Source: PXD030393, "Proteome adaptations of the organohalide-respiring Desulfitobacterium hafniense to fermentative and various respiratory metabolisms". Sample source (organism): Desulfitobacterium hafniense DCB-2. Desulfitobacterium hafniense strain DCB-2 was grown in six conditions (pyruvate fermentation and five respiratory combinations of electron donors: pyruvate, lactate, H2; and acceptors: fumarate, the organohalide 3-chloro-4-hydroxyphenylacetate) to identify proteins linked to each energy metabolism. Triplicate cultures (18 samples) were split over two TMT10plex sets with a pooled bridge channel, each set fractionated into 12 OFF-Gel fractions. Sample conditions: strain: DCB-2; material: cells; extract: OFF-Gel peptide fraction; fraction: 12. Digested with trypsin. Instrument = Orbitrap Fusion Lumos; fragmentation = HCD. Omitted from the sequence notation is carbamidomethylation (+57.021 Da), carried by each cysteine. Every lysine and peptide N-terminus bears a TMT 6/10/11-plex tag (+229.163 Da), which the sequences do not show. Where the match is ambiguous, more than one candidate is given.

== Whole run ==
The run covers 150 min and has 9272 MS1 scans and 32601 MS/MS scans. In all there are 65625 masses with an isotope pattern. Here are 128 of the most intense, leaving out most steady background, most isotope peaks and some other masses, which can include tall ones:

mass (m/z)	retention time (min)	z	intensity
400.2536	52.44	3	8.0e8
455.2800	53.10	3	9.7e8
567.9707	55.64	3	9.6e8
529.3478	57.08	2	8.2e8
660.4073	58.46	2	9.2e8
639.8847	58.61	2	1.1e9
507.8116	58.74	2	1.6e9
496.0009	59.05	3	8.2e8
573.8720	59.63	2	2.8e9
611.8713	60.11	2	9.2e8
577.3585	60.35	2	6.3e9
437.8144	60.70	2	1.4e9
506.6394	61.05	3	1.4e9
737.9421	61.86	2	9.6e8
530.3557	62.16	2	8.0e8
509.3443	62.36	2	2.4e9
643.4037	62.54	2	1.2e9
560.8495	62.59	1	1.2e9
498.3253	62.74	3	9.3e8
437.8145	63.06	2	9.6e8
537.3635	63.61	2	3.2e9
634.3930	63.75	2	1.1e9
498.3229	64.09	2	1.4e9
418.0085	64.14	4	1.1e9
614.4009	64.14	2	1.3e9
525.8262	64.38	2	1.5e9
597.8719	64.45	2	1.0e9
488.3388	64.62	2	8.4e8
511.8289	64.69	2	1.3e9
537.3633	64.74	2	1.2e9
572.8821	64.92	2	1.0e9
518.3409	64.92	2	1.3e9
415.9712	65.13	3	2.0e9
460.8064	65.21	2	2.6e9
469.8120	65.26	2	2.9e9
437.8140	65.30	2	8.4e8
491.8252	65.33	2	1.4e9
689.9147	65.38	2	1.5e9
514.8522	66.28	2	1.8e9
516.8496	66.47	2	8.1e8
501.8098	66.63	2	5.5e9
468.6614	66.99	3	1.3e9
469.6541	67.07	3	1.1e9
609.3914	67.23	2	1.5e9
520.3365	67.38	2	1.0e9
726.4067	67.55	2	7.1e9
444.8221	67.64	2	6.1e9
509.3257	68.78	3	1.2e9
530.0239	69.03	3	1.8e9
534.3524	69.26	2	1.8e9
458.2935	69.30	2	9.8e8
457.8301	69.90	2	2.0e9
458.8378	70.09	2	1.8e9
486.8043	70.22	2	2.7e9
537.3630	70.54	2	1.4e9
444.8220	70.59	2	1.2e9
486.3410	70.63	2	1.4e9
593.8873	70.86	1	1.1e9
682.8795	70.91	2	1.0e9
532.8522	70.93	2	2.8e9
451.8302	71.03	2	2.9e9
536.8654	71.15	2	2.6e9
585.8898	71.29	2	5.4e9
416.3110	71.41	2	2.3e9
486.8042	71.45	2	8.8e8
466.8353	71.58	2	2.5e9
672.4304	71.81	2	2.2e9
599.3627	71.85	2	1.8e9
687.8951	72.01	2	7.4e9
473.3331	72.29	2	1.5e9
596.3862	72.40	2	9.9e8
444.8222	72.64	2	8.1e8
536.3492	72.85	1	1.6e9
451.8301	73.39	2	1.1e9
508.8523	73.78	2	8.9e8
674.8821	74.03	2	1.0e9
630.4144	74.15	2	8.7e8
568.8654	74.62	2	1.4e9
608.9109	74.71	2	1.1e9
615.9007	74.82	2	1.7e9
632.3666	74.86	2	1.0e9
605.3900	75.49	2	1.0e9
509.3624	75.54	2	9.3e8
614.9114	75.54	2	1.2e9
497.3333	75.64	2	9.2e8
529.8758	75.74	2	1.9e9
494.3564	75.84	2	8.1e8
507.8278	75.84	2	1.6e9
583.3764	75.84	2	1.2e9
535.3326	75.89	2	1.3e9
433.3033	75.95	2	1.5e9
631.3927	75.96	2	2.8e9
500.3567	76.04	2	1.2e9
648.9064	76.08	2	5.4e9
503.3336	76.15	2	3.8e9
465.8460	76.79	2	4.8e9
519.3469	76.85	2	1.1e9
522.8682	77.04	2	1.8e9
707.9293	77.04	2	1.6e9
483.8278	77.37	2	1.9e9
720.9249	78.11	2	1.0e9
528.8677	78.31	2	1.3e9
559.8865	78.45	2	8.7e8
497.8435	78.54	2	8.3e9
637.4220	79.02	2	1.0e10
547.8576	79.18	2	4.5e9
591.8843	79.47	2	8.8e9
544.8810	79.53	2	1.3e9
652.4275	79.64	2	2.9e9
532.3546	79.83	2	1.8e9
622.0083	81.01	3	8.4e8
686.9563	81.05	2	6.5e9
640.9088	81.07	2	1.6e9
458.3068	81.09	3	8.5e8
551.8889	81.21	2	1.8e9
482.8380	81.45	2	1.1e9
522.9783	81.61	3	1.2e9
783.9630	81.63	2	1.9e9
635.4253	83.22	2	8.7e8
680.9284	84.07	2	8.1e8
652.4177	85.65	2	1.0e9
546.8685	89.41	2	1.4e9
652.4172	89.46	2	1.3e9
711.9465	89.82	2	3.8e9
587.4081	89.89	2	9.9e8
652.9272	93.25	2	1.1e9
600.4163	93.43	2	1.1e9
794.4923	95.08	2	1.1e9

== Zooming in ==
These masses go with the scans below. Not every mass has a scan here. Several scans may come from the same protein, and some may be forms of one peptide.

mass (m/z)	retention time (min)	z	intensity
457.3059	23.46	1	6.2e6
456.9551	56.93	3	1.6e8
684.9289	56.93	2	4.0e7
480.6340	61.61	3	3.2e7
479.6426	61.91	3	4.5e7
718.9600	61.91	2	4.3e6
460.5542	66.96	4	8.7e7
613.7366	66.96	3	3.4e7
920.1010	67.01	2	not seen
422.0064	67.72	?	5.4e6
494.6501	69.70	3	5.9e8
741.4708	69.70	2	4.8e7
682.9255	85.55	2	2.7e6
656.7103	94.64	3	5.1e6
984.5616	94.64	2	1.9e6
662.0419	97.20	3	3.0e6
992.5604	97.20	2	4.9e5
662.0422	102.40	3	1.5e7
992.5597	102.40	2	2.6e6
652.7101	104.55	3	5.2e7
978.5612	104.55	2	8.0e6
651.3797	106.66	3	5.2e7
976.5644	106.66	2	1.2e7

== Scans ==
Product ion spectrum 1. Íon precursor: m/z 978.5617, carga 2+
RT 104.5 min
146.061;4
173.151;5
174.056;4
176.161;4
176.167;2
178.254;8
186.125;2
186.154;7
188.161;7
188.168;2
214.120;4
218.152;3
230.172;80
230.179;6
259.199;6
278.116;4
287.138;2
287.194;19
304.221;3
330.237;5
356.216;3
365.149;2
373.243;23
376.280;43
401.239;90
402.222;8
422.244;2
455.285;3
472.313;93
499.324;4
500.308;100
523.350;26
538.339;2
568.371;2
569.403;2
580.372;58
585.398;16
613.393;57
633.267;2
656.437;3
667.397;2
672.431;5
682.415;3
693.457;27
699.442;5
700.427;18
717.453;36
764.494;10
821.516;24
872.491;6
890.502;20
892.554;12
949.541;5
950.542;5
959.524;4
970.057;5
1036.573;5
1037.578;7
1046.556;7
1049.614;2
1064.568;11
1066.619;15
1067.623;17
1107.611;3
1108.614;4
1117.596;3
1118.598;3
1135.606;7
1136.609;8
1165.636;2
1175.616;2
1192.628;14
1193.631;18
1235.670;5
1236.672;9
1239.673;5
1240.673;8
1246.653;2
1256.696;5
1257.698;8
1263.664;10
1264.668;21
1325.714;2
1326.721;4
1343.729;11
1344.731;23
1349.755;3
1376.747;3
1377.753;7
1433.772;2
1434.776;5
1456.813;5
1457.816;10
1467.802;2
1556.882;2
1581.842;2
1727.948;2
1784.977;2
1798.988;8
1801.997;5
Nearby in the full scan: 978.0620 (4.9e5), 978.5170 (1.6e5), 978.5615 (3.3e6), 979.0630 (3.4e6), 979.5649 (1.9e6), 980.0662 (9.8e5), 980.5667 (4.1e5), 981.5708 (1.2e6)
What each peak is: 376.280: y1 +K, 523.350: y2 +F, 580.372: y3 +G, 693.457: y4 +L, 764.494: y5 +A, 821.516: y6 +G, 892.554: y7 +A, 1066.619: y9 +SS, 1256.696: y10 +W[Trp->Kynurenin], 1343.729: y11 +S, 1456.813: y12 +I, 287.194: b1 +G, 401.239: b2 +N, 500.308: b3 +V, 613.393: b4 +I, 700.427: b5 +S, 890.502: b6 +W[Trp->Kynurenin], 1064.568: b8 +SS, 1135.606: b9 +A, 1192.628: b10 +G, 1263.664: b11 +A, 1376.747: b12 +L, 1433.772: b13 +G, 1239.673: y10-NH3, 1325.714: y11-H2O, 682.415: b5-H2O, 872.491: b6-H2O, 959.524: b7-H2O, 1046.556: b8-H2O, 1117.596: b9-H2O, 259.199: a1, 373.243: a2, 472.313: a3, 585.398: a4, 672.431: a5, 1036.573: a8, 1107.611: a9, 1235.670: a11, 186.125: int. NV-CO, 214.120: int. NV, 278.116: int. SW[Trp->Kynurenin], 287.138: int. SAGA, 365.149: int. SW[Trp->Kynurenin]S, 230.172: cleaved tag, 1067.623: y9 isotope, 1108.614: a9 isotope, 1118.598: b9-H2O isotope, 1136.609: b9 isotope, 1193.631: b10 isotope, 1240.673: y10-NH3 isotope
Proposed peptide: GNVISW[Trp->Kynurenin]SSAGALGFK (prob. 0.90)

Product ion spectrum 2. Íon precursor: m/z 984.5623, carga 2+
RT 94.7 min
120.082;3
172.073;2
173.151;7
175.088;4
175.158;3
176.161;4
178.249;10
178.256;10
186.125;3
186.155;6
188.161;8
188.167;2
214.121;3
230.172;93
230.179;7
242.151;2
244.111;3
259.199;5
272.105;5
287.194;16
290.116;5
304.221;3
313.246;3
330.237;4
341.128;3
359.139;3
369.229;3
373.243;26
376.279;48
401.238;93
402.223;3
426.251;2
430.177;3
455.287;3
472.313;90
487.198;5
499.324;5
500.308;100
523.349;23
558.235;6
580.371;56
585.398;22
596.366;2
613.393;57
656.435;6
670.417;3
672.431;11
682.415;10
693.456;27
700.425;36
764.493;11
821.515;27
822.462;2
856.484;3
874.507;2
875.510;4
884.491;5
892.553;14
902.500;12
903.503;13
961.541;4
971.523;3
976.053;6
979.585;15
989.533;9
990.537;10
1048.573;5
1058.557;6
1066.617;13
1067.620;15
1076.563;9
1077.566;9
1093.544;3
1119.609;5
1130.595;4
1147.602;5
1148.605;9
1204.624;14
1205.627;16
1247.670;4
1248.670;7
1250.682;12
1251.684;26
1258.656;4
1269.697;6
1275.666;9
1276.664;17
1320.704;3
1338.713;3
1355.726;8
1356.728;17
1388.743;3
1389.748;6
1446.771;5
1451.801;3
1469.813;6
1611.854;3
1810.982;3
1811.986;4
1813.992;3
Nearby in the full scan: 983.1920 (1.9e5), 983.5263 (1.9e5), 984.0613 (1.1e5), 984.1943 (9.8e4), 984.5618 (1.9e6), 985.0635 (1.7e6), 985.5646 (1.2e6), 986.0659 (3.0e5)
Relative to scan 1, this peptide measures about 12.00 Da heavier. The peaks in common include that scan's y1, y2, y3, y4, y5, y6, y7 and y9. Moved by the same mass: scan 1's b6 to 902.500, b8 to 1076.563, b9 to 1147.602, b10 to 1204.624, b11 to 1275.666.
What each peak is: 376.279: y1 +K, 523.349: y2 +F, 580.371: y3 +G, 693.456: y4 +L, 764.493: y5 +A, 821.515: y6 +G, 892.553: y7 +A, 979.585: y8 +S, 1066.617: y9 +S, 1355.726: y11 +SW[Oxidation], 287.194: b1 +G, 401.238: b2 +N, 500.308: b3 +V, 613.393: b4 +I, 700.425: b5 +S, 902.500: b6 +W[Oxidation], 989.533: b7 +S, 1076.563: b8 +S, 1147.602: b9 +A, 1204.624: b10 +G, 1275.666: b11 +A, 1388.743: b12 +L, 1250.682: y10-H2O, 596.366: b4-NH3, 682.415: b5-H2O, 884.491: b6-H2O, 971.523: b7-H2O, 1058.557: b8-H2O, 259.199: a1, 373.243: a2, 472.313: a3, 585.398: a4, 672.431: a5, 874.507: a6, 961.541: a7, 1048.573: a8, 1119.609: a9, 1247.670: a11, 976.053: precursor-NH3^2, 186.125: int. NV-CO, 214.121: int. NV, 242.151: int. GAL, 272.105: int. SW[Oxidation]-H2O, 290.116: int. SW[Oxidation], 120.082: imm(F), 230.172: cleaved tag, 903.503: b6 isotope, 990.537: b7 isotope, 1067.620: y9 isotope, 1077.566: b8 isotope, 1205.627: b10 isotope
Proposed peptide: GNVISW[Oxidation]SSAGALGFK (prob. 0.90)

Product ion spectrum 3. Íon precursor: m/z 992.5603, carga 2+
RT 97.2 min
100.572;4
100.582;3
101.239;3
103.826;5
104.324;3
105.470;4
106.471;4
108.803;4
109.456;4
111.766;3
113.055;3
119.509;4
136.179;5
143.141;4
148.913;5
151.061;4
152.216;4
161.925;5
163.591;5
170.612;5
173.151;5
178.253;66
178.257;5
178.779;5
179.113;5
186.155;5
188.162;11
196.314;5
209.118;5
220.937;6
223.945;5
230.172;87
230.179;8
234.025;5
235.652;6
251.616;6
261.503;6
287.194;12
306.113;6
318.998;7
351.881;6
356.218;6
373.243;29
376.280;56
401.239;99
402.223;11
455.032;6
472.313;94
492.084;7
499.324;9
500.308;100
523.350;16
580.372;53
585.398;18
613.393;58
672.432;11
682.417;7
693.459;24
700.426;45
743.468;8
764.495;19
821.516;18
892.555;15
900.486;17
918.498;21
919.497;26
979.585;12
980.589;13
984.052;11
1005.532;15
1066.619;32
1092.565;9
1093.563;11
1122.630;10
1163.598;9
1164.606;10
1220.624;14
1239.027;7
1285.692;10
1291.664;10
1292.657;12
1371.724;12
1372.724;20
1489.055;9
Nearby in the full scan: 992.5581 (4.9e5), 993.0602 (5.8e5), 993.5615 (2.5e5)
Compared with scan 2, the neutral mass is about 16.00 Da heavier. The peaks in common include scan 2's y2, y3, y4, y5, y6, y7, y8 and y9. Shifted by that mass: that scan's b6 to 918.498, b7 to 1005.532, b8 to 1092.565, b9 to 1163.598, b10 to 1220.624.
What each peak is: 376.280: y1 +K, 523.350: y2 +F, 580.372: y3 +G, 693.459: y4 +L, 764.495: y5 +A, 821.516: y6 +G, 892.555: y7 +A, 979.585: y8 +S, 1066.619: y9 +S, 1371.724: y11 +SW[Dioxidation], 287.194: b1 +G, 401.239: b2 +N, 500.308: b3 +V, 613.393: b4 +I, 700.426: b5 +S, 918.498: b6 +W[Dioxidation], 1005.532: b7 +S, 1092.565: b8 +S, 1163.598: b9 +A, 1220.624: b10 +G, 1291.664: b11 +A, 682.417: b5-H2O, 900.486: b6-H2O, 373.243: a2, 472.313: a3, 585.398: a4, 672.432: a5, 984.052: precursor-NH3^2, 306.113: int. SW[Dioxidation], 230.172: cleaved tag, 980.589: y8 isotope, 1093.563: b8 isotope, 1164.606: b9 isotope, 1292.657: b11 isotope, 1372.724: y11 isotope
Proposed peptide: GNVISW[Dioxidation]SSAGALGFK (prob. 0.90)

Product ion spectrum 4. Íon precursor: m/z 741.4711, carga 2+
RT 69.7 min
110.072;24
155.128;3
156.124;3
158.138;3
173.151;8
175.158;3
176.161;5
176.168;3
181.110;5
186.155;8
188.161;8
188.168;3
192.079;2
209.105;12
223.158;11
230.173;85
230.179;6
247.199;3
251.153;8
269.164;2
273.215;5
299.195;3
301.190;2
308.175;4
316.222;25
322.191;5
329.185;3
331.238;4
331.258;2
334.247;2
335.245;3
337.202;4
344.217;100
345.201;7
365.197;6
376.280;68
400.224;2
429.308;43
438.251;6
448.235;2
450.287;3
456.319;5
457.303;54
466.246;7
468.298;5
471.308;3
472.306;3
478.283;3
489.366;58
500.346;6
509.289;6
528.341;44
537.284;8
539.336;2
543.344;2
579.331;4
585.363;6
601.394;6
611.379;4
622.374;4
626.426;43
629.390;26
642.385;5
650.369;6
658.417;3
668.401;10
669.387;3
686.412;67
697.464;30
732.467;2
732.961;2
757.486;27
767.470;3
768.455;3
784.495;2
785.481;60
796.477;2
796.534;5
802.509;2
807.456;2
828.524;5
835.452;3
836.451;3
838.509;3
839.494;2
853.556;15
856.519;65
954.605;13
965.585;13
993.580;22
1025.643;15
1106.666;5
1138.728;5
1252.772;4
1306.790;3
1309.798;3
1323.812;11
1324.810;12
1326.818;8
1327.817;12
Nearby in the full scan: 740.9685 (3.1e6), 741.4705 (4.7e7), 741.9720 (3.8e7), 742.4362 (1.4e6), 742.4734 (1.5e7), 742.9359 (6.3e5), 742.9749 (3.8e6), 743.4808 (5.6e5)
What each peak is: 376.280: y1 +K, 489.366: y2 +I, 626.426: y3 +H, 697.464: y4 +A, 796.534: y5 +V, 853.556: y6 +G, 954.605: y7 +T, 1025.643: y8 +A, 1138.728: y9 +I, 344.217: b1 +N, 457.303: b2 +I, 528.341: b3 +A, 629.390: b4 +T, 686.412: b5 +G, 785.481: b6 +V, 856.519: b7 +A, 993.580: b8 +H, 1106.666: b9 +I, 611.379: b4-H2O, 668.401: b5-H2O, 669.387: b5-NH3, 767.470: b6-H2O, 768.455: b6-NH3, 838.509: b7-H2O, 839.494: b7-NH3, 316.222: a1, 429.308: a2, 500.346: a3, 601.394: a4, 658.417: a5, 757.486: a6, 828.524: a7, 965.585: a8, 732.467: precursor-H2O^2, 732.961: precursor-NH3^2, 181.110: int. AH-CO, 209.105: int. AH, 223.158: int. HI-CO, 251.153: int. HI, 308.175: int. VAH, 322.191: int. AHI, 329.185: int. ATGV, 365.197: int. GVAH, 110.072: imm(H), 230.173: cleaved tag
Proposed peptide: NIATGVAHIK (prob. 0.99)

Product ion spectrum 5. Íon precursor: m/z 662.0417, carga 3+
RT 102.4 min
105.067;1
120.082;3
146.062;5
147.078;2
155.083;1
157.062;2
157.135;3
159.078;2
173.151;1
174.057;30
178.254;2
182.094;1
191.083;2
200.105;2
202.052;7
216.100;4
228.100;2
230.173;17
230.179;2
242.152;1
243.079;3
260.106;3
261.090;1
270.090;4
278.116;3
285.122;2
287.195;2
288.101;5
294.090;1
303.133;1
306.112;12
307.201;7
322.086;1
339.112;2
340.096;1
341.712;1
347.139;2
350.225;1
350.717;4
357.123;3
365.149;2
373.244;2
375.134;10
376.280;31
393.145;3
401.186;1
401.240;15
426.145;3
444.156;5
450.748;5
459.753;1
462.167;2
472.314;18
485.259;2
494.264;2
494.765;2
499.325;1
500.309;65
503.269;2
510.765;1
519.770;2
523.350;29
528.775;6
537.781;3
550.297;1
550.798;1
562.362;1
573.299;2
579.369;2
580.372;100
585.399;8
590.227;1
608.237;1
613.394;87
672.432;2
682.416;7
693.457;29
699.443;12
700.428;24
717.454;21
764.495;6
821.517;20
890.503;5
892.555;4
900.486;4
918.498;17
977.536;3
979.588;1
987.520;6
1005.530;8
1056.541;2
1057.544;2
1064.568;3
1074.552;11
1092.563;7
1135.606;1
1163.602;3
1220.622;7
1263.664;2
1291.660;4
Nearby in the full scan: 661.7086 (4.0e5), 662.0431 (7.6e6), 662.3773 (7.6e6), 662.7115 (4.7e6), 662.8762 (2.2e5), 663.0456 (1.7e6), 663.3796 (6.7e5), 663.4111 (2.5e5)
The same neutral mass as scan 3, in a different charge state, but 5 min later. The peaks in common include that scan's y1, y2, y3, y4, y5, y6, y7 and y8.
What each peak is: 376.280: y1 +K, 523.350: y2 +F, 580.372: y3 +G, 693.457: y4 +L, 764.495: y5 +A, 821.517: y6 +G, 892.555: y7 +A, 979.588: y8 +S, 287.195: b1 +G, 401.240: b2 +N, 500.309: b3 +V, 613.394: b4 +I, 700.428: b5 +S, 918.498: b6 +W[Dioxidation], 1005.530: b7 +S, 1092.563: b8 +S, 1163.602: b9 +A, 1220.622: b10 +G, 1291.660: b11 +A, 562.362: y3-H2O, 682.416: b5-H2O, 900.486: b6-H2O, 987.520: b7-H2O, 1074.552: b8-H2O, 373.244: a2, 472.314: a3, 585.399: a4, 672.432: a5, 890.503: a6, 977.536: a7, 1064.568: a8, 1135.606: a9, 1263.664: a11, 159.078: int. SA, 200.105: int. AGA, 216.100: int. SAG, 242.152: int. GAL, 278.116: int. SW[Dioxidation]-CO, 288.101: int. SW[Dioxidation]-H2O, 303.133: int. SSAG, 306.112: int. SW[Dioxidation], 375.134: int. SW[Dioxidation]S-H2O, 393.145: int. SW[Dioxidation]S, 120.082: imm(F), 230.173: cleaved tag
Proposed peptide: GNVISW[Dioxidation]SSAGALGFK (prob. 0.90)

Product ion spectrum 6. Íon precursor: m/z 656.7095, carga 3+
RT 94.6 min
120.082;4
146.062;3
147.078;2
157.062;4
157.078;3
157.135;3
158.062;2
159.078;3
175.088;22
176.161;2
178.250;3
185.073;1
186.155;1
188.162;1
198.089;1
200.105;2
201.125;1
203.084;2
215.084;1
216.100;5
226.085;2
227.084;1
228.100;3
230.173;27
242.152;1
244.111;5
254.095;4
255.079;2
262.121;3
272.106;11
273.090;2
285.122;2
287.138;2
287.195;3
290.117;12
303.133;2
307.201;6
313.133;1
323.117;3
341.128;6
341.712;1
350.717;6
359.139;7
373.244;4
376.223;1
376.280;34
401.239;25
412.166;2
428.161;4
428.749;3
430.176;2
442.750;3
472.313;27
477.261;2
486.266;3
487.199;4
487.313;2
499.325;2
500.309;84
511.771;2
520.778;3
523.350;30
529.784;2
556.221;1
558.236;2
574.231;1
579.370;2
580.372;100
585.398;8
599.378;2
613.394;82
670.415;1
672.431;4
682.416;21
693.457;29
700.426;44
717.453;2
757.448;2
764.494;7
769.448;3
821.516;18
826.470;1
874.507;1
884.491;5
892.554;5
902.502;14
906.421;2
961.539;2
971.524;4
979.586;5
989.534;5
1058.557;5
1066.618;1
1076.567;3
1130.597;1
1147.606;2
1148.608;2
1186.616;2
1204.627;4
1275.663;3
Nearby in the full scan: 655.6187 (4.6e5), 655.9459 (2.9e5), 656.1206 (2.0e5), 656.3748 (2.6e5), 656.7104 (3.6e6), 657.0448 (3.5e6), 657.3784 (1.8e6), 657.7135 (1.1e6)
Same neutral mass as scan 2, in a different charge state and at about the same time. The peaks in common include that scan's y2, y3, y4, y5, y6, y7, y8 and y9.
What each peak is: 376.280: y1 +K, 523.350: y2 +F, 580.372: y3 +G, 693.457: y4 +L, 764.494: y5 +A, 821.516: y6 +G, 892.554: y7 +A, 979.586: y8 +S, 1066.618: y9 +S, 287.195: b1 +G, 401.239: b2 +N, 500.309: b3 +V, 613.394: b4 +I, 700.426: b5 +S, 902.502: b6 +W[Oxidation], 989.534: b7 +S, 1076.567: b8 +S, 1147.606: b9 +A, 1204.627: b10 +G, 1275.663: b11 +A, 682.416: b5-H2O, 884.491: b6-H2O, 971.524: b7-H2O, 1058.557: b8-H2O, 1186.616: b10-H2O, 373.244: a2, 472.313: a3, 585.398: a4, 672.431: a5, 874.507: a6, 961.539: a7, 159.078: int. SA, 198.089: int. SAG-H2O, 200.105: int. AGA, 201.125: int. IS, 216.100: int. SAG, 242.152: int. GAL, 262.121: int. SW[Oxidation]-CO, 272.106: int. SW[Oxidation]-H2O, 287.138: int. SAGA, 290.117: int. SW[Oxidation], 303.133: int. SSAG, 120.082: imm(F), 230.173: cleaved tag, 1148.608: b9 isotope
Proposed peptide: GNVISW[Oxidation]SSAGALGFK (prob. 0.90)

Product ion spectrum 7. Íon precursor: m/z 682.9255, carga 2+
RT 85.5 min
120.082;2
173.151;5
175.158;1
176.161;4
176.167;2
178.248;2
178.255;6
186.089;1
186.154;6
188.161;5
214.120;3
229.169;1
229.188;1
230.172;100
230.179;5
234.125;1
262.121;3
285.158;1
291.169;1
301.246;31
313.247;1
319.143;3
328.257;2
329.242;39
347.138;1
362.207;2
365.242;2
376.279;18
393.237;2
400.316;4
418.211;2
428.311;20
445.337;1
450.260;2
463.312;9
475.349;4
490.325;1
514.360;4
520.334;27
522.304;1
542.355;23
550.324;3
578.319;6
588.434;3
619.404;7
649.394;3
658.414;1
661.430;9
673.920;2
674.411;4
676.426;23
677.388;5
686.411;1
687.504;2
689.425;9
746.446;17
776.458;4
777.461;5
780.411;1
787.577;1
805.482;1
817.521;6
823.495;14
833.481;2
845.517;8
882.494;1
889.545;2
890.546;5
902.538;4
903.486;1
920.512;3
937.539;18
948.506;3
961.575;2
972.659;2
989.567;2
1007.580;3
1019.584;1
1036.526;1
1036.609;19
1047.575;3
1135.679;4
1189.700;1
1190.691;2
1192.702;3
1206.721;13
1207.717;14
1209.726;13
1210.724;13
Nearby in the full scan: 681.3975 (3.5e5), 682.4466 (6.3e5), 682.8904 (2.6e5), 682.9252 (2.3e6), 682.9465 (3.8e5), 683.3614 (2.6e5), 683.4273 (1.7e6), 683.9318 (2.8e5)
What each peak is: 376.279: y1 +K, 463.312: y2 +S, 520.334: y3 +G, 619.404: y4 +V, 676.426: y5 +G, 823.495: y6 +F, 937.539: y7 +N, 1036.609: y8 +V, 329.242: b1 +V, 428.311: b2 +V, 542.355: b3 +N, 689.425: b4 +F, 746.446: b5 +G, 845.517: b6 +V, 902.538: b7 +G, 989.567: b8 +S, 658.414: y5-H2O, 805.482: y6-H2O, 920.512: y7-NH3, 1019.584: y8-NH3, 301.246: a1, 400.316: a2, 514.360: a3, 661.430: a4, 817.521: a6, 961.575: a8, 673.920: precursor-H2O^2, 674.411: precursor-NH3^2, 214.120: int. VN, 234.125: int. NF-CO, 262.121: int. NF, 319.143: int. NFG, 418.211: int. VNFG, 120.082: imm(F), 230.172: cleaved tag
Proposed peptide: VVNFGVGSK (prob. 0.99)

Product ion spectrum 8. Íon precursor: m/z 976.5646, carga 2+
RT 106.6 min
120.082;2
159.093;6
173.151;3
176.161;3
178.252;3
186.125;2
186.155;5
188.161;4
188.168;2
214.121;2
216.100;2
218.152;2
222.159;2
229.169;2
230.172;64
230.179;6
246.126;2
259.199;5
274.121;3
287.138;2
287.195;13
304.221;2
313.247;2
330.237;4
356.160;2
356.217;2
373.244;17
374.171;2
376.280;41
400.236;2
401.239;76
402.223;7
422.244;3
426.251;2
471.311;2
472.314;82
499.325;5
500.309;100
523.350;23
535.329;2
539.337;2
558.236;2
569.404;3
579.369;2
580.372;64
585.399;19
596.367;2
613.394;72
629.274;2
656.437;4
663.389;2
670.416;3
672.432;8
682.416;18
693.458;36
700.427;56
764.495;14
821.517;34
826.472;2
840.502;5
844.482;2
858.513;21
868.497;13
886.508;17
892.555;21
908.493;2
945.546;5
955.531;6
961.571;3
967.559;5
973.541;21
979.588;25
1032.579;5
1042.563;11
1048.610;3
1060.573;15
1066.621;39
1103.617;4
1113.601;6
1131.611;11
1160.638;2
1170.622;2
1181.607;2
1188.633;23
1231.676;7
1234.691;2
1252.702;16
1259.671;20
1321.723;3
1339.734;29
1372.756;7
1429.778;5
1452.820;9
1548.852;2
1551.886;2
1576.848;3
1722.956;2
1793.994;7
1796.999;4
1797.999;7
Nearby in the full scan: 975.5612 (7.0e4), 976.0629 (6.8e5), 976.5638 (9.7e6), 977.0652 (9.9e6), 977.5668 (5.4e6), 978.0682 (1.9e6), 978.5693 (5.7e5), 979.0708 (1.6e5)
Relative to scan 1, this peptide measures about 3.99 Da lighter. Recurring here: scan 1's y1, y2, y3, y4, y5, y6, y7 and y9. Moved by the same mass: scan 1's b6 to 886.508, b8 to 1060.573, b9 to 1131.611, b10 to 1188.633, b11 to 1259.671.
What each peak is: 376.280: y1 +K, 523.350: y2 +F, 580.372: y3 +G, 693.458: y4 +L, 764.495: y5 +A, 821.517: y6 +G, 892.555: y7 +A, 979.588: y8 +S, 1066.621: y9 +S, 1252.702: y10 +W, 1339.734: y11 +S, 1452.820: y12 +I, 1551.886: y13 +V, 287.195: b1 +G, 401.239: b2 +N, 500.309: b3 +V, 613.394: b4 +I, 700.427: b5 +S, 886.508: b6 +W, 973.541: b7 +S, 1060.573: b8 +S, 1131.611: b9 +A, 1188.633: b10 +G, 1259.671: b11 +A, 1372.756: b12 +L, 1429.778: b13 +G, 1576.848: b14 +F, 961.571: y8-H2O, 1048.610: y9-H2O, 1234.691: y10-H2O, 1321.723: y11-H2O, 596.367: b4-NH3, 682.416: b5-H2O, 868.497: b6-H2O, 955.531: b7-H2O, 1042.563: b8-H2O, 1113.601: b9-H2O, 1170.622: b10-H2O, 259.199: a1, 373.244: a2, 472.314: a3, 585.399: a4, 672.432: a5, 858.513: a6, 945.546: a7, 1032.579: a8, 1103.617: a9, 1160.638: a10, 1231.676: a11, 1548.852: a14, 967.559: precursor-H2O^2, 186.125: int. NV-CO, 214.121: int. NV, 216.100: int. SAG, 246.126: int. SW-CO, 274.121: int. SW, 287.138: int. SAGA, 120.082: imm(F), 159.093: imm(W), 230.172: cleaved tag
Proposed peptide: GNVISWSSAGALGFK (prob. 0.99)

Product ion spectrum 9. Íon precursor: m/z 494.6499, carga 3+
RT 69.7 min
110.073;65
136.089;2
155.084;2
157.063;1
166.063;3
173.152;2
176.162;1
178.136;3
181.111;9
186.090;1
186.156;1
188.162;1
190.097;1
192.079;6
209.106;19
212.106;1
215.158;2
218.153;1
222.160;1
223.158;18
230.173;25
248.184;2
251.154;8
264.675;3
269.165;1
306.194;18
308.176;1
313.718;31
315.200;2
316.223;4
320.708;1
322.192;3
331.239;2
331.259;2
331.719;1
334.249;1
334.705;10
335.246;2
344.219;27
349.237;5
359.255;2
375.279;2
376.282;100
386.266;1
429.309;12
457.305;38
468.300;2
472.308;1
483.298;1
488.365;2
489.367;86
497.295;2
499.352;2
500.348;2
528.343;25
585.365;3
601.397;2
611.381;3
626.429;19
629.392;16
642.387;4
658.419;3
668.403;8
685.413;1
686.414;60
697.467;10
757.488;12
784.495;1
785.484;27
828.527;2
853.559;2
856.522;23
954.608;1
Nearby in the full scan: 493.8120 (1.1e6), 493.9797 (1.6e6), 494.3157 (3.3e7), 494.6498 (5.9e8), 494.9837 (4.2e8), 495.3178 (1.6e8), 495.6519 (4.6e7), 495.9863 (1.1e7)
Same neutral mass as scan 4, in a different charge state and at about the same time. The peaks in common include that scan's b6, b7, y1, y2, y3, y4, y6 and y7.
What each peak is: 376.282: y1 +K, 489.367: y2 +I, 626.429: y3 +H, 313.718: y3^2, 697.467: y4 +A, 349.237: y4^2, 853.559: y6 +GV, 954.608: y7 +T, 344.219: b1 +N, 457.305: b2 +I, 528.343: b3 +A, 629.392: b4 +T, 686.414: b5 +G, 785.484: b6 +V, 856.522: b7 +A, 497.295: b8^2 +H, 359.255: y1-NH3, 611.381: b4-H2O, 668.403: b5-H2O, 316.223: a1, 429.309: a2, 500.348: a3, 601.397: a4, 658.419: a5, 757.488: a6, 828.527: a7, 181.111: int. AH-CO, 209.106: int. AH, 223.158: int. HI-CO, 251.154: int. HI, 308.176: int. VAH, 322.192: int. AHI, 110.073: imm(H), 230.173: cleaved tag
Proposed peptide: NIATGVAHIK (prob. 0.99)

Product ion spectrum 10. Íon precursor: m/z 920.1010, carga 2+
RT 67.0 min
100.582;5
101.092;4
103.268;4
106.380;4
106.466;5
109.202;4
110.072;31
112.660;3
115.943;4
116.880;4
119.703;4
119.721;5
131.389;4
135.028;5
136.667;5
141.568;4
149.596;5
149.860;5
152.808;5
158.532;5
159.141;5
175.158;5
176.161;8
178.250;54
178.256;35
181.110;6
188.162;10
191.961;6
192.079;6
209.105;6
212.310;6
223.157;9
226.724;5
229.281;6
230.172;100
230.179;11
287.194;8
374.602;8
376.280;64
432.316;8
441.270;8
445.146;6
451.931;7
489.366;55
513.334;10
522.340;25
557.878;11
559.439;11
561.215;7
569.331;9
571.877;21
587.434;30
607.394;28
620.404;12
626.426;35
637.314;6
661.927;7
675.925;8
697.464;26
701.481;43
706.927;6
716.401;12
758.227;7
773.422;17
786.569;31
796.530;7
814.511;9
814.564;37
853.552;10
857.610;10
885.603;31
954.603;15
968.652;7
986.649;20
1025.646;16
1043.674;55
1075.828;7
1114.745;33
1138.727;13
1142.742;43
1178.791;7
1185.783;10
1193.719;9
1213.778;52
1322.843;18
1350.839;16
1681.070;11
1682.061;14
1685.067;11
Relative to scan 9, this peptide measures about 357.26 Da heavier. Recurring here: scan 9's y1, y2, y3, y4, y6 and y7. Moved by the same mass: scan 9's b1 to 701.481 (b2 here), b2 to 814.564 (b3 here), b3 to 885.603 (b4 here), b4 to 986.649 (b5 here), b5 to 1043.674 (b6 here).
What each peak is: 376.280: y1 +K, 489.366: y2 +I, 626.426: y3 +H, 697.464: y4 +A, 796.530: y5 +V, 853.552: y6 +G, 954.603: y7 +T, 1025.646: y8 +A, 1138.727: y9 +I, 587.434: b1 +K, 701.481: b2 +N, 814.564: b3 +I, 885.603: b4 +A, 986.649: b5 +T, 1043.674: b6 +G, 522.340: b6^2, 1142.742: b7 +V, 571.877: b7^2, 1213.778: b8 +A, 607.394: b8^2, 1350.839: b9 +H, 675.925: b9^2, 513.334: b6-H2O^2, 559.439: a1, 786.569: a3, 857.610: a4, 1114.745: a7, 1185.783: a8, 1322.843: a9, 181.110: int. AH-CO, 209.105: int. AH, 110.072: imm(H), 230.172: cleaved tag
Proposed peptide: KNIATGVAHIK (prob. 0.99)

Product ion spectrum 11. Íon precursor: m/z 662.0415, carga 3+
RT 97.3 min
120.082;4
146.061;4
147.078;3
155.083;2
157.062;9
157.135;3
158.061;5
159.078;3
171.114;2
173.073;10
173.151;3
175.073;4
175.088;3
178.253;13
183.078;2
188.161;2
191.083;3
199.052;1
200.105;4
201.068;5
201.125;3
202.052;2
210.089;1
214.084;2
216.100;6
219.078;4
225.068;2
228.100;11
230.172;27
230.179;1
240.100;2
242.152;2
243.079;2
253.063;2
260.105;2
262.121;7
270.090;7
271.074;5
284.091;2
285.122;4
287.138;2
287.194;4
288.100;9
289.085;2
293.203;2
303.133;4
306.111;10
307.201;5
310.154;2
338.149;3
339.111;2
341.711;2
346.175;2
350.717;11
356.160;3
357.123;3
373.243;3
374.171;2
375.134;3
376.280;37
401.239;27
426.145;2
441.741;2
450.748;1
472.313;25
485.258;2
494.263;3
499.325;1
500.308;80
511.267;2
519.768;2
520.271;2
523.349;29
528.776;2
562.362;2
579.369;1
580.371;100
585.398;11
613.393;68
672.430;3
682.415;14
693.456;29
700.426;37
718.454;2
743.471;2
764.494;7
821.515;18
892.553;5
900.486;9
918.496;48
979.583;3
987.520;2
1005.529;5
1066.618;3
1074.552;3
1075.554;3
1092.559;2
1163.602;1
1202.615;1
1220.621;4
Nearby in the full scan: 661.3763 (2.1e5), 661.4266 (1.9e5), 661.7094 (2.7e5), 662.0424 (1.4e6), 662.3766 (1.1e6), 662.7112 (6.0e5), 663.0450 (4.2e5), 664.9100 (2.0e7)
Same precursor as scan 5, but 5 min earlier. Recurring here: scan 5's y1, y2, y3, y4, y5, y6, y7 and y8.
What each peak is: 376.280: y1 +K, 523.349: y2 +F, 580.371: y3 +G, 693.456: y4 +L, 764.494: y5 +A, 821.515: y6 +G, 892.553: y7 +A, 979.583: y8 +S, 1066.618: y9 +S, 287.194: b1 +G, 401.239: b2 +N, 500.308: b3 +V, 613.393: b4 +I, 700.426: b5 +S, 918.496: b6 +W[Dioxidation], 1005.529: b7 +S, 1092.559: b8 +S, 1163.602: b9 +A, 1220.621: b10 +G, 562.362: y3-H2O, 682.415: b5-H2O, 900.486: b6-H2O, 987.520: b7-H2O, 1074.552: b8-H2O, 1202.615: b10-H2O, 373.243: a2, 472.313: a3, 585.398: a4, 672.430: a5, 147.078: int. SS-CO, 157.062: int. SS-H2O, 159.078: int. SA, 171.114: int. LG, 175.073: int. SS, 200.105: int. AGA, 201.125: int. IS, 216.100: int. SAG, 242.152: int. GAL, 287.138: int. SAGA, 288.100: int. SW[Dioxidation]-H2O, 303.133: int. SSAG, 306.111: int. SW[Dioxidation], 120.082: imm(F), 230.172: cleaved tag, 1075.554: b8-H2O isotope
Proposed peptide: GNVISW[Dioxidation]SSAGALGFK (prob. 0.90)

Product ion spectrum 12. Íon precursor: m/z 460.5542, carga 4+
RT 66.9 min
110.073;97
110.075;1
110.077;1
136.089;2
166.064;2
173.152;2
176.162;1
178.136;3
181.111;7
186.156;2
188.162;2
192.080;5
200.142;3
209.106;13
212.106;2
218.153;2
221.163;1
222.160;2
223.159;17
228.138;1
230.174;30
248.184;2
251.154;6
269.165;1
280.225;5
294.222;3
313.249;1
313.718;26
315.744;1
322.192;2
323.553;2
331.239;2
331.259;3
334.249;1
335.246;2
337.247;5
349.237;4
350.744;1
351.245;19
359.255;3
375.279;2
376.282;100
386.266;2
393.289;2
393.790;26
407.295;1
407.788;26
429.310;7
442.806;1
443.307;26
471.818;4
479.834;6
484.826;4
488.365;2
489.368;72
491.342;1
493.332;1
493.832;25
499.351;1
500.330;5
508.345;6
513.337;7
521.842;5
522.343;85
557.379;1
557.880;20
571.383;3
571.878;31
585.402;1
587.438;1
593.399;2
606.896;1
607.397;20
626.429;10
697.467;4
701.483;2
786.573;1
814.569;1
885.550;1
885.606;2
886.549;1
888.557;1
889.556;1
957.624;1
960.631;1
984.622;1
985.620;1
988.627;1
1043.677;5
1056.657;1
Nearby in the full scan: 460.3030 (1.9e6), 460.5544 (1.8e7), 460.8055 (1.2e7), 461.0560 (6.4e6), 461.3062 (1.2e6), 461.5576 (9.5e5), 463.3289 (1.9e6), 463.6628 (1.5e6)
The same neutral mass as scan 10, at another charge and at about the same time. The peaks in common include scan 10's b6, b6^2, b7^2, b8^2, y1, y2, y3 and y4.
What each peak is: 376.282: y1 +K, 489.368: y2 +I, 626.429: y3 +H, 313.718: y3^2, 697.467: y4 +A, 349.237: y4^2, 587.438: b1 +K, 294.222: b1^2, 701.483: b2 +N, 351.245: b2^2, 814.569: b3 +I, 407.788: b3^2, 885.606: b4 +A, 443.307: b4^2, 493.832: b5^2 +T, 1043.677: b6 +G, 522.343: b6^2, 571.878: b7^2 +V, 607.397: b8^2 +A, 359.255: y1-NH3, 484.826: b5-H2O^2, 513.337: b6-H2O^2, 786.573: a3, 181.111: int. AH-CO, 200.142: int. NI-CO, 209.106: int. AH, 223.159: int. HI-CO, 228.138: int. NI, 251.154: int. HI, 322.192: int. AHI, 110.073: imm(H), 230.174: cleaved tag
Proposed peptide: KNIATGVAHIK (prob. 0.99)

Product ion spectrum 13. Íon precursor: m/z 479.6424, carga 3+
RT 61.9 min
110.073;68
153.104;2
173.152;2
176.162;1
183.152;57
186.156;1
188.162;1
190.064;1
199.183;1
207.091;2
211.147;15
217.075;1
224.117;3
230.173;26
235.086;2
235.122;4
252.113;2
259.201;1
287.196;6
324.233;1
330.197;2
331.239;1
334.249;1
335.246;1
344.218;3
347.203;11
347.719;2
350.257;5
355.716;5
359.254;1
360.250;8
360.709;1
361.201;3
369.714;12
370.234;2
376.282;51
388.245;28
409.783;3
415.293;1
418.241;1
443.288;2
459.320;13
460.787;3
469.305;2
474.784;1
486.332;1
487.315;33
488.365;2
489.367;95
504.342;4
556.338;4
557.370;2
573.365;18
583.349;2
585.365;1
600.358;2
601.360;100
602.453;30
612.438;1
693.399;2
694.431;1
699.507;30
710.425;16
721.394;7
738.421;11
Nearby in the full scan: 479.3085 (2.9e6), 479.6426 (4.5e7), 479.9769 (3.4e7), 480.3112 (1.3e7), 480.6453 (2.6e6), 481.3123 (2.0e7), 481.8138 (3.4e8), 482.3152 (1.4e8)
What each peak is: 376.282: y1 +K, 489.367: y2 +L, 602.453: y3 +I, 699.507: y4 +P, 350.257: y4^2, 287.196: b1 +G, 388.245: b2 +T, 487.315: b3 +V, 601.360: b4 +N, 738.421: b5 +H, 369.714: b5^2, 418.241: b6^2 +P, 474.784: b7^2 +I, 359.254: y1-NH3, 370.234: b2-H2O, 469.305: b3-H2O, 583.349: b4-H2O, 721.394: b5-NH3, 360.709: b5-H2O^2, 361.201: b5-NH3^2, 259.201: a1, 360.250: a2, 459.320: a3, 573.365: a4, 710.425: a5, 183.152: int. PI-CO, 211.147: int. PI, 224.117: int. NH-CO, 235.122: int. HP, 252.113: int. NH, 324.233: int. PIL, 110.073: imm(H), 230.173: cleaved tag
Proposed peptide: GTVNHPILK (prob. 0.99)

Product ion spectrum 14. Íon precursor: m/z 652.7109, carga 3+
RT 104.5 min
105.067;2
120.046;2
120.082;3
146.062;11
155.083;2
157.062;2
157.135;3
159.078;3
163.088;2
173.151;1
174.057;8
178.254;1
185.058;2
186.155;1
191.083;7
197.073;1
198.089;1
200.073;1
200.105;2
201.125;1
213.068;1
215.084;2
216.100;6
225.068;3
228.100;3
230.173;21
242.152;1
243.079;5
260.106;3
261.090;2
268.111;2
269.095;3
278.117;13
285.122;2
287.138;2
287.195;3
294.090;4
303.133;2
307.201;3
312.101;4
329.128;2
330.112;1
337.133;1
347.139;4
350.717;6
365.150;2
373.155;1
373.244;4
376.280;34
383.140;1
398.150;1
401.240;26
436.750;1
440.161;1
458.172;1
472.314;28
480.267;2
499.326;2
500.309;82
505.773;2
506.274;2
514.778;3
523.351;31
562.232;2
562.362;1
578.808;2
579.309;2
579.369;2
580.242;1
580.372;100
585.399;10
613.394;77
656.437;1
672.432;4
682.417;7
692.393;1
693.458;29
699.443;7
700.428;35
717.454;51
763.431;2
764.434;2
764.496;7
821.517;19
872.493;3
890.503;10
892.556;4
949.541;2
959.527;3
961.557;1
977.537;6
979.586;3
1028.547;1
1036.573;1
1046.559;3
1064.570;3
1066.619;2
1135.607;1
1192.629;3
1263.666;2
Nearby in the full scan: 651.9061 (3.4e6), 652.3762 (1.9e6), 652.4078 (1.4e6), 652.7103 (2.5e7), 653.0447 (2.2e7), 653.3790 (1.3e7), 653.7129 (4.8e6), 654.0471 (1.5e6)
The same neutral mass as scan 1, at another charge and at about the same time. Shared peaks include scan 1's y1, y2, y3, y4, y5, y6, y7 and y9.
What each peak is: 376.280: y1 +K, 523.351: y2 +F, 580.372: y3 +G, 693.458: y4 +L, 764.496: y5 +A, 821.517: y6 +G, 892.556: y7 +A, 979.586: y8 +S, 1066.619: y9 +S, 287.195: b1 +G, 401.240: b2 +N, 500.309: b3 +V, 613.394: b4 +I, 700.428: b5 +S, 890.503: b6 +W[Trp->Kynurenin], 977.537: b7 +S, 1064.570: b8 +S, 1135.607: b9 +A, 1192.629: b10 +G, 1263.666: b11 +A, 562.362: y3-H2O, 682.417: b5-H2O, 872.493: b6-H2O, 959.527: b7-H2O, 1046.559: b8-H2O, 373.244: a2, 472.314: a3, 585.399: a4, 672.432: a5, 949.541: a7, 1036.573: a8, 159.078: int. SA, 198.089: int. SAG-H2O, 200.105: int. AGA, 201.125: int. IS, 216.100: int. SAG, 242.152: int. GAL, 260.106: int. SW[Trp->Kynurenin]-H2O, 278.117: int. SW[Trp->Kynurenin], 287.138: int. SAGA, 303.133: int. SSAG, 347.139: int. SW[Trp->Kynurenin]S-H2O, 365.150: int. SW[Trp->Kynurenin]S, 120.082: imm(F), 230.173: cleaved tag
Proposed peptide: GNVISW[Trp->Kynurenin]SSAGALGFK (prob. 0.90)

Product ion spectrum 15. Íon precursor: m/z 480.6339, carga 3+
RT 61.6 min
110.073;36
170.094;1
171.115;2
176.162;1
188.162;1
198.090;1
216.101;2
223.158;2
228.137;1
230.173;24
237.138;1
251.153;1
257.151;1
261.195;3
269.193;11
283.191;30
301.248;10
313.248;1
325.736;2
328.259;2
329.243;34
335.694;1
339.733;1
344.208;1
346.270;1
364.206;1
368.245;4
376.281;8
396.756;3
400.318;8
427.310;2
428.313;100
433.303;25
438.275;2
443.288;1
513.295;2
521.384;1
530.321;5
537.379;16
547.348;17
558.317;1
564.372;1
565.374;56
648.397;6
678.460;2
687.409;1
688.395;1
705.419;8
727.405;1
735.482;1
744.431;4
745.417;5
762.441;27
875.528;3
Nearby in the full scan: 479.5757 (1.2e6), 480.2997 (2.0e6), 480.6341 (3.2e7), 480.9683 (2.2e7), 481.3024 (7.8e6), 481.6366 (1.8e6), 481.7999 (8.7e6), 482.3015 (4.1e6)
What each peak is: 376.281: y1 +K, 433.303: y2 +G, 547.348: y3 +N, 648.397: y4 +T, 705.419: y5 +G, 762.441: y6 +G, 875.528: y7 +I, 329.243: b1 +V, 428.313: b2 +V, 565.374: b3 +H, 283.191: b3^2, 678.460: b4 +I, 339.733: b4^2, 735.482: b5 +G, 368.245: b5^2, 396.756: b6^2 +G, 530.321: y3-NH3, 687.409: y5-H2O, 688.395: y5-NH3, 344.208: y5-H2O^2, 744.431: y6-H2O, 745.417: y6-NH3, 438.275: b7-H2O^2, 301.248: a1, 400.318: a2, 537.379: a3, 171.115: int. IG, 198.090: int. TN-H2O, 216.101: int. TN, 223.158: int. HI-CO, 228.137: int. IGG, 237.138: int. VH, 251.153: int. HI, 110.073: imm(H), 230.173: cleaved tag
Proposed peptide: VVHIGGTNGK (prob. 0.99)

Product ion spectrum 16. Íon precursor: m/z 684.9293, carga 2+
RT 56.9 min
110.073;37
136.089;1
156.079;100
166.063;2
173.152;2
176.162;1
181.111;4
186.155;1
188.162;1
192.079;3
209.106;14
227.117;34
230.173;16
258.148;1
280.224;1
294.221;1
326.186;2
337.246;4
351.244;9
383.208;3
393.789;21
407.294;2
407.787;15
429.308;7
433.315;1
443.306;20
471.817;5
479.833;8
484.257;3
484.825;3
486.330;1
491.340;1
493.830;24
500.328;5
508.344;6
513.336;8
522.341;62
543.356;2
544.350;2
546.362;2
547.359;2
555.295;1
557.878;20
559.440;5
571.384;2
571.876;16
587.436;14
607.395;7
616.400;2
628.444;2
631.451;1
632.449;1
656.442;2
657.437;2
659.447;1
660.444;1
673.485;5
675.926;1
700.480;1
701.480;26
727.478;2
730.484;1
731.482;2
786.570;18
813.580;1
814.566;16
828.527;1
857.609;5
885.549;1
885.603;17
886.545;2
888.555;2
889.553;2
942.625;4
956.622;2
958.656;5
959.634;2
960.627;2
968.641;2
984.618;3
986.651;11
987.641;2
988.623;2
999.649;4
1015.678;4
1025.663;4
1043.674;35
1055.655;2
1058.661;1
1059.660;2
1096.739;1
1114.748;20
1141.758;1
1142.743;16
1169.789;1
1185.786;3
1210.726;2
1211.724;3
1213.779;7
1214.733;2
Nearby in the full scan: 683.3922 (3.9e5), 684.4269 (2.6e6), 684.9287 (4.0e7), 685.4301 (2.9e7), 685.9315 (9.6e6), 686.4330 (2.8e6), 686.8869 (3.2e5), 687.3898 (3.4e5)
Against scan 10, this peptide measures about 470.34 Da lighter. Recurring here: scan 10's b4, b5, b6, b6^2, b7, b7^2, b8 and b8^2. Shifted by that mass: that scan's y3 to 156.079 (y1 here), y4 to 227.117 (y2 here), y5 to 326.186 (y3 here), y6 to 383.208 (y4 here), y7 to 484.257 (y5 here).
What each peak is: 156.079: y1 +H, 227.117: y2 +A, 326.186: y3 +V, 383.208: y4 +G, 484.257: y5 +T, 555.295: y6 +A, 587.436: b1 +K, 701.480: b2 +N, 814.566: b3 +I, 885.603: b4 +A, 443.306: b4^2, 986.651: b5 +T, 493.830: b5^2, 1043.674: b6 +G, 522.341: b6^2, 1142.743: b7 +V, 571.876: b7^2, 1213.779: b8 +A, 607.395: b8^2, 209.106: y2-H2O, 968.641: b5-H2O, 484.825: b5-H2O^2, 1025.663: b6-H2O, 513.336: b6-H2O^2, 559.440: a1, 673.485: a2, 786.570: a3, 857.609: a4, 958.656: a5, 1015.678: a6, 1114.748: a7, 1185.786: a8, 675.926: precursor-H2O^2, 258.148: int. TGV, 110.073: imm(H), 230.173: cleaved tag
Proposed peptide: KNIATGVAH (prob. 0.99)

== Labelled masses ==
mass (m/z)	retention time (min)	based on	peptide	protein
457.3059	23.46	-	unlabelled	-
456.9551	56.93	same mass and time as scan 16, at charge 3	KNIATGVAH	rpsK
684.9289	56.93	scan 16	KNIATGVAH	rpsK
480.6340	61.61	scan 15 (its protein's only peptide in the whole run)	VVHIGGTNGK	tetrahydrofolate synthase (B8FVG3) (rests on one peptide)
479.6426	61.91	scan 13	GTVNHPILK	Nitrogen regulatory protein P-II (B8G0Y8)
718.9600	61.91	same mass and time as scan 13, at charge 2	GTVNHPILK	Nitrogen regulatory protein P-II (B8G0Y8)
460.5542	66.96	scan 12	KNIATGVAHIK	rpsK
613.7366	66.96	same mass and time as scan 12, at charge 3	KNIATGVAHIK	rpsK
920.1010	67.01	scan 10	KNIATGVAHIK	rpsK
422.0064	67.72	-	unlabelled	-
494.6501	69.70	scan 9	NIATGVAHIK	rpsK
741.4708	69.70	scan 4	NIATGVAHIK	rpsK
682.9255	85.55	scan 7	VVNFGVGSK	Nitrogen regulatory protein P-II (B8G0Y8)
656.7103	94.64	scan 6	GNVISW[Oxidation]SSAGALGFK	rpsK
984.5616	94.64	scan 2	GNVISW[Oxidation]SSAGALGFK	rpsK
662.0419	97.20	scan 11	GNVISW[Dioxidation]SSAGALGFK	rpsK
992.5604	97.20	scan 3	GNVISW[Dioxidation]SSAGALGFK	rpsK
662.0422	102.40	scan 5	GNVISW[Dioxidation]SSAGALGFK	rpsK
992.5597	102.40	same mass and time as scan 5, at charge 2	GNVISW[Dioxidation]SSAGALGFK	rpsK
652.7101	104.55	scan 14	GNVISW[Trp->Kynurenin]SSAGALGFK	rpsK
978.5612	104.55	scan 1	GNVISW[Trp->Kynurenin]SSAGALGFK	rpsK
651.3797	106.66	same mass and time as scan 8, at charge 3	GNVISWSSAGALGFK	rpsK
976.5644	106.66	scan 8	GNVISWSSAGALGFK	rpsK

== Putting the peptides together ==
- Scans 1, 2, 3, 4, 5, 6, 8, 9, 10, 11, 12, 14 and 16: 4 peptides of Small ribosomal subunit protein uS11 (rpsK, B8G1Z2). These scans cover residues 14-24 and 39-53 of its 129 residues.
- Scans 7 and 13: 2 peptides of Nitrogen regulatory protein P-II (Dhaf_1144, B8G0Y8). These scans cover residues 16-24 and 44-52 of its 221 residues.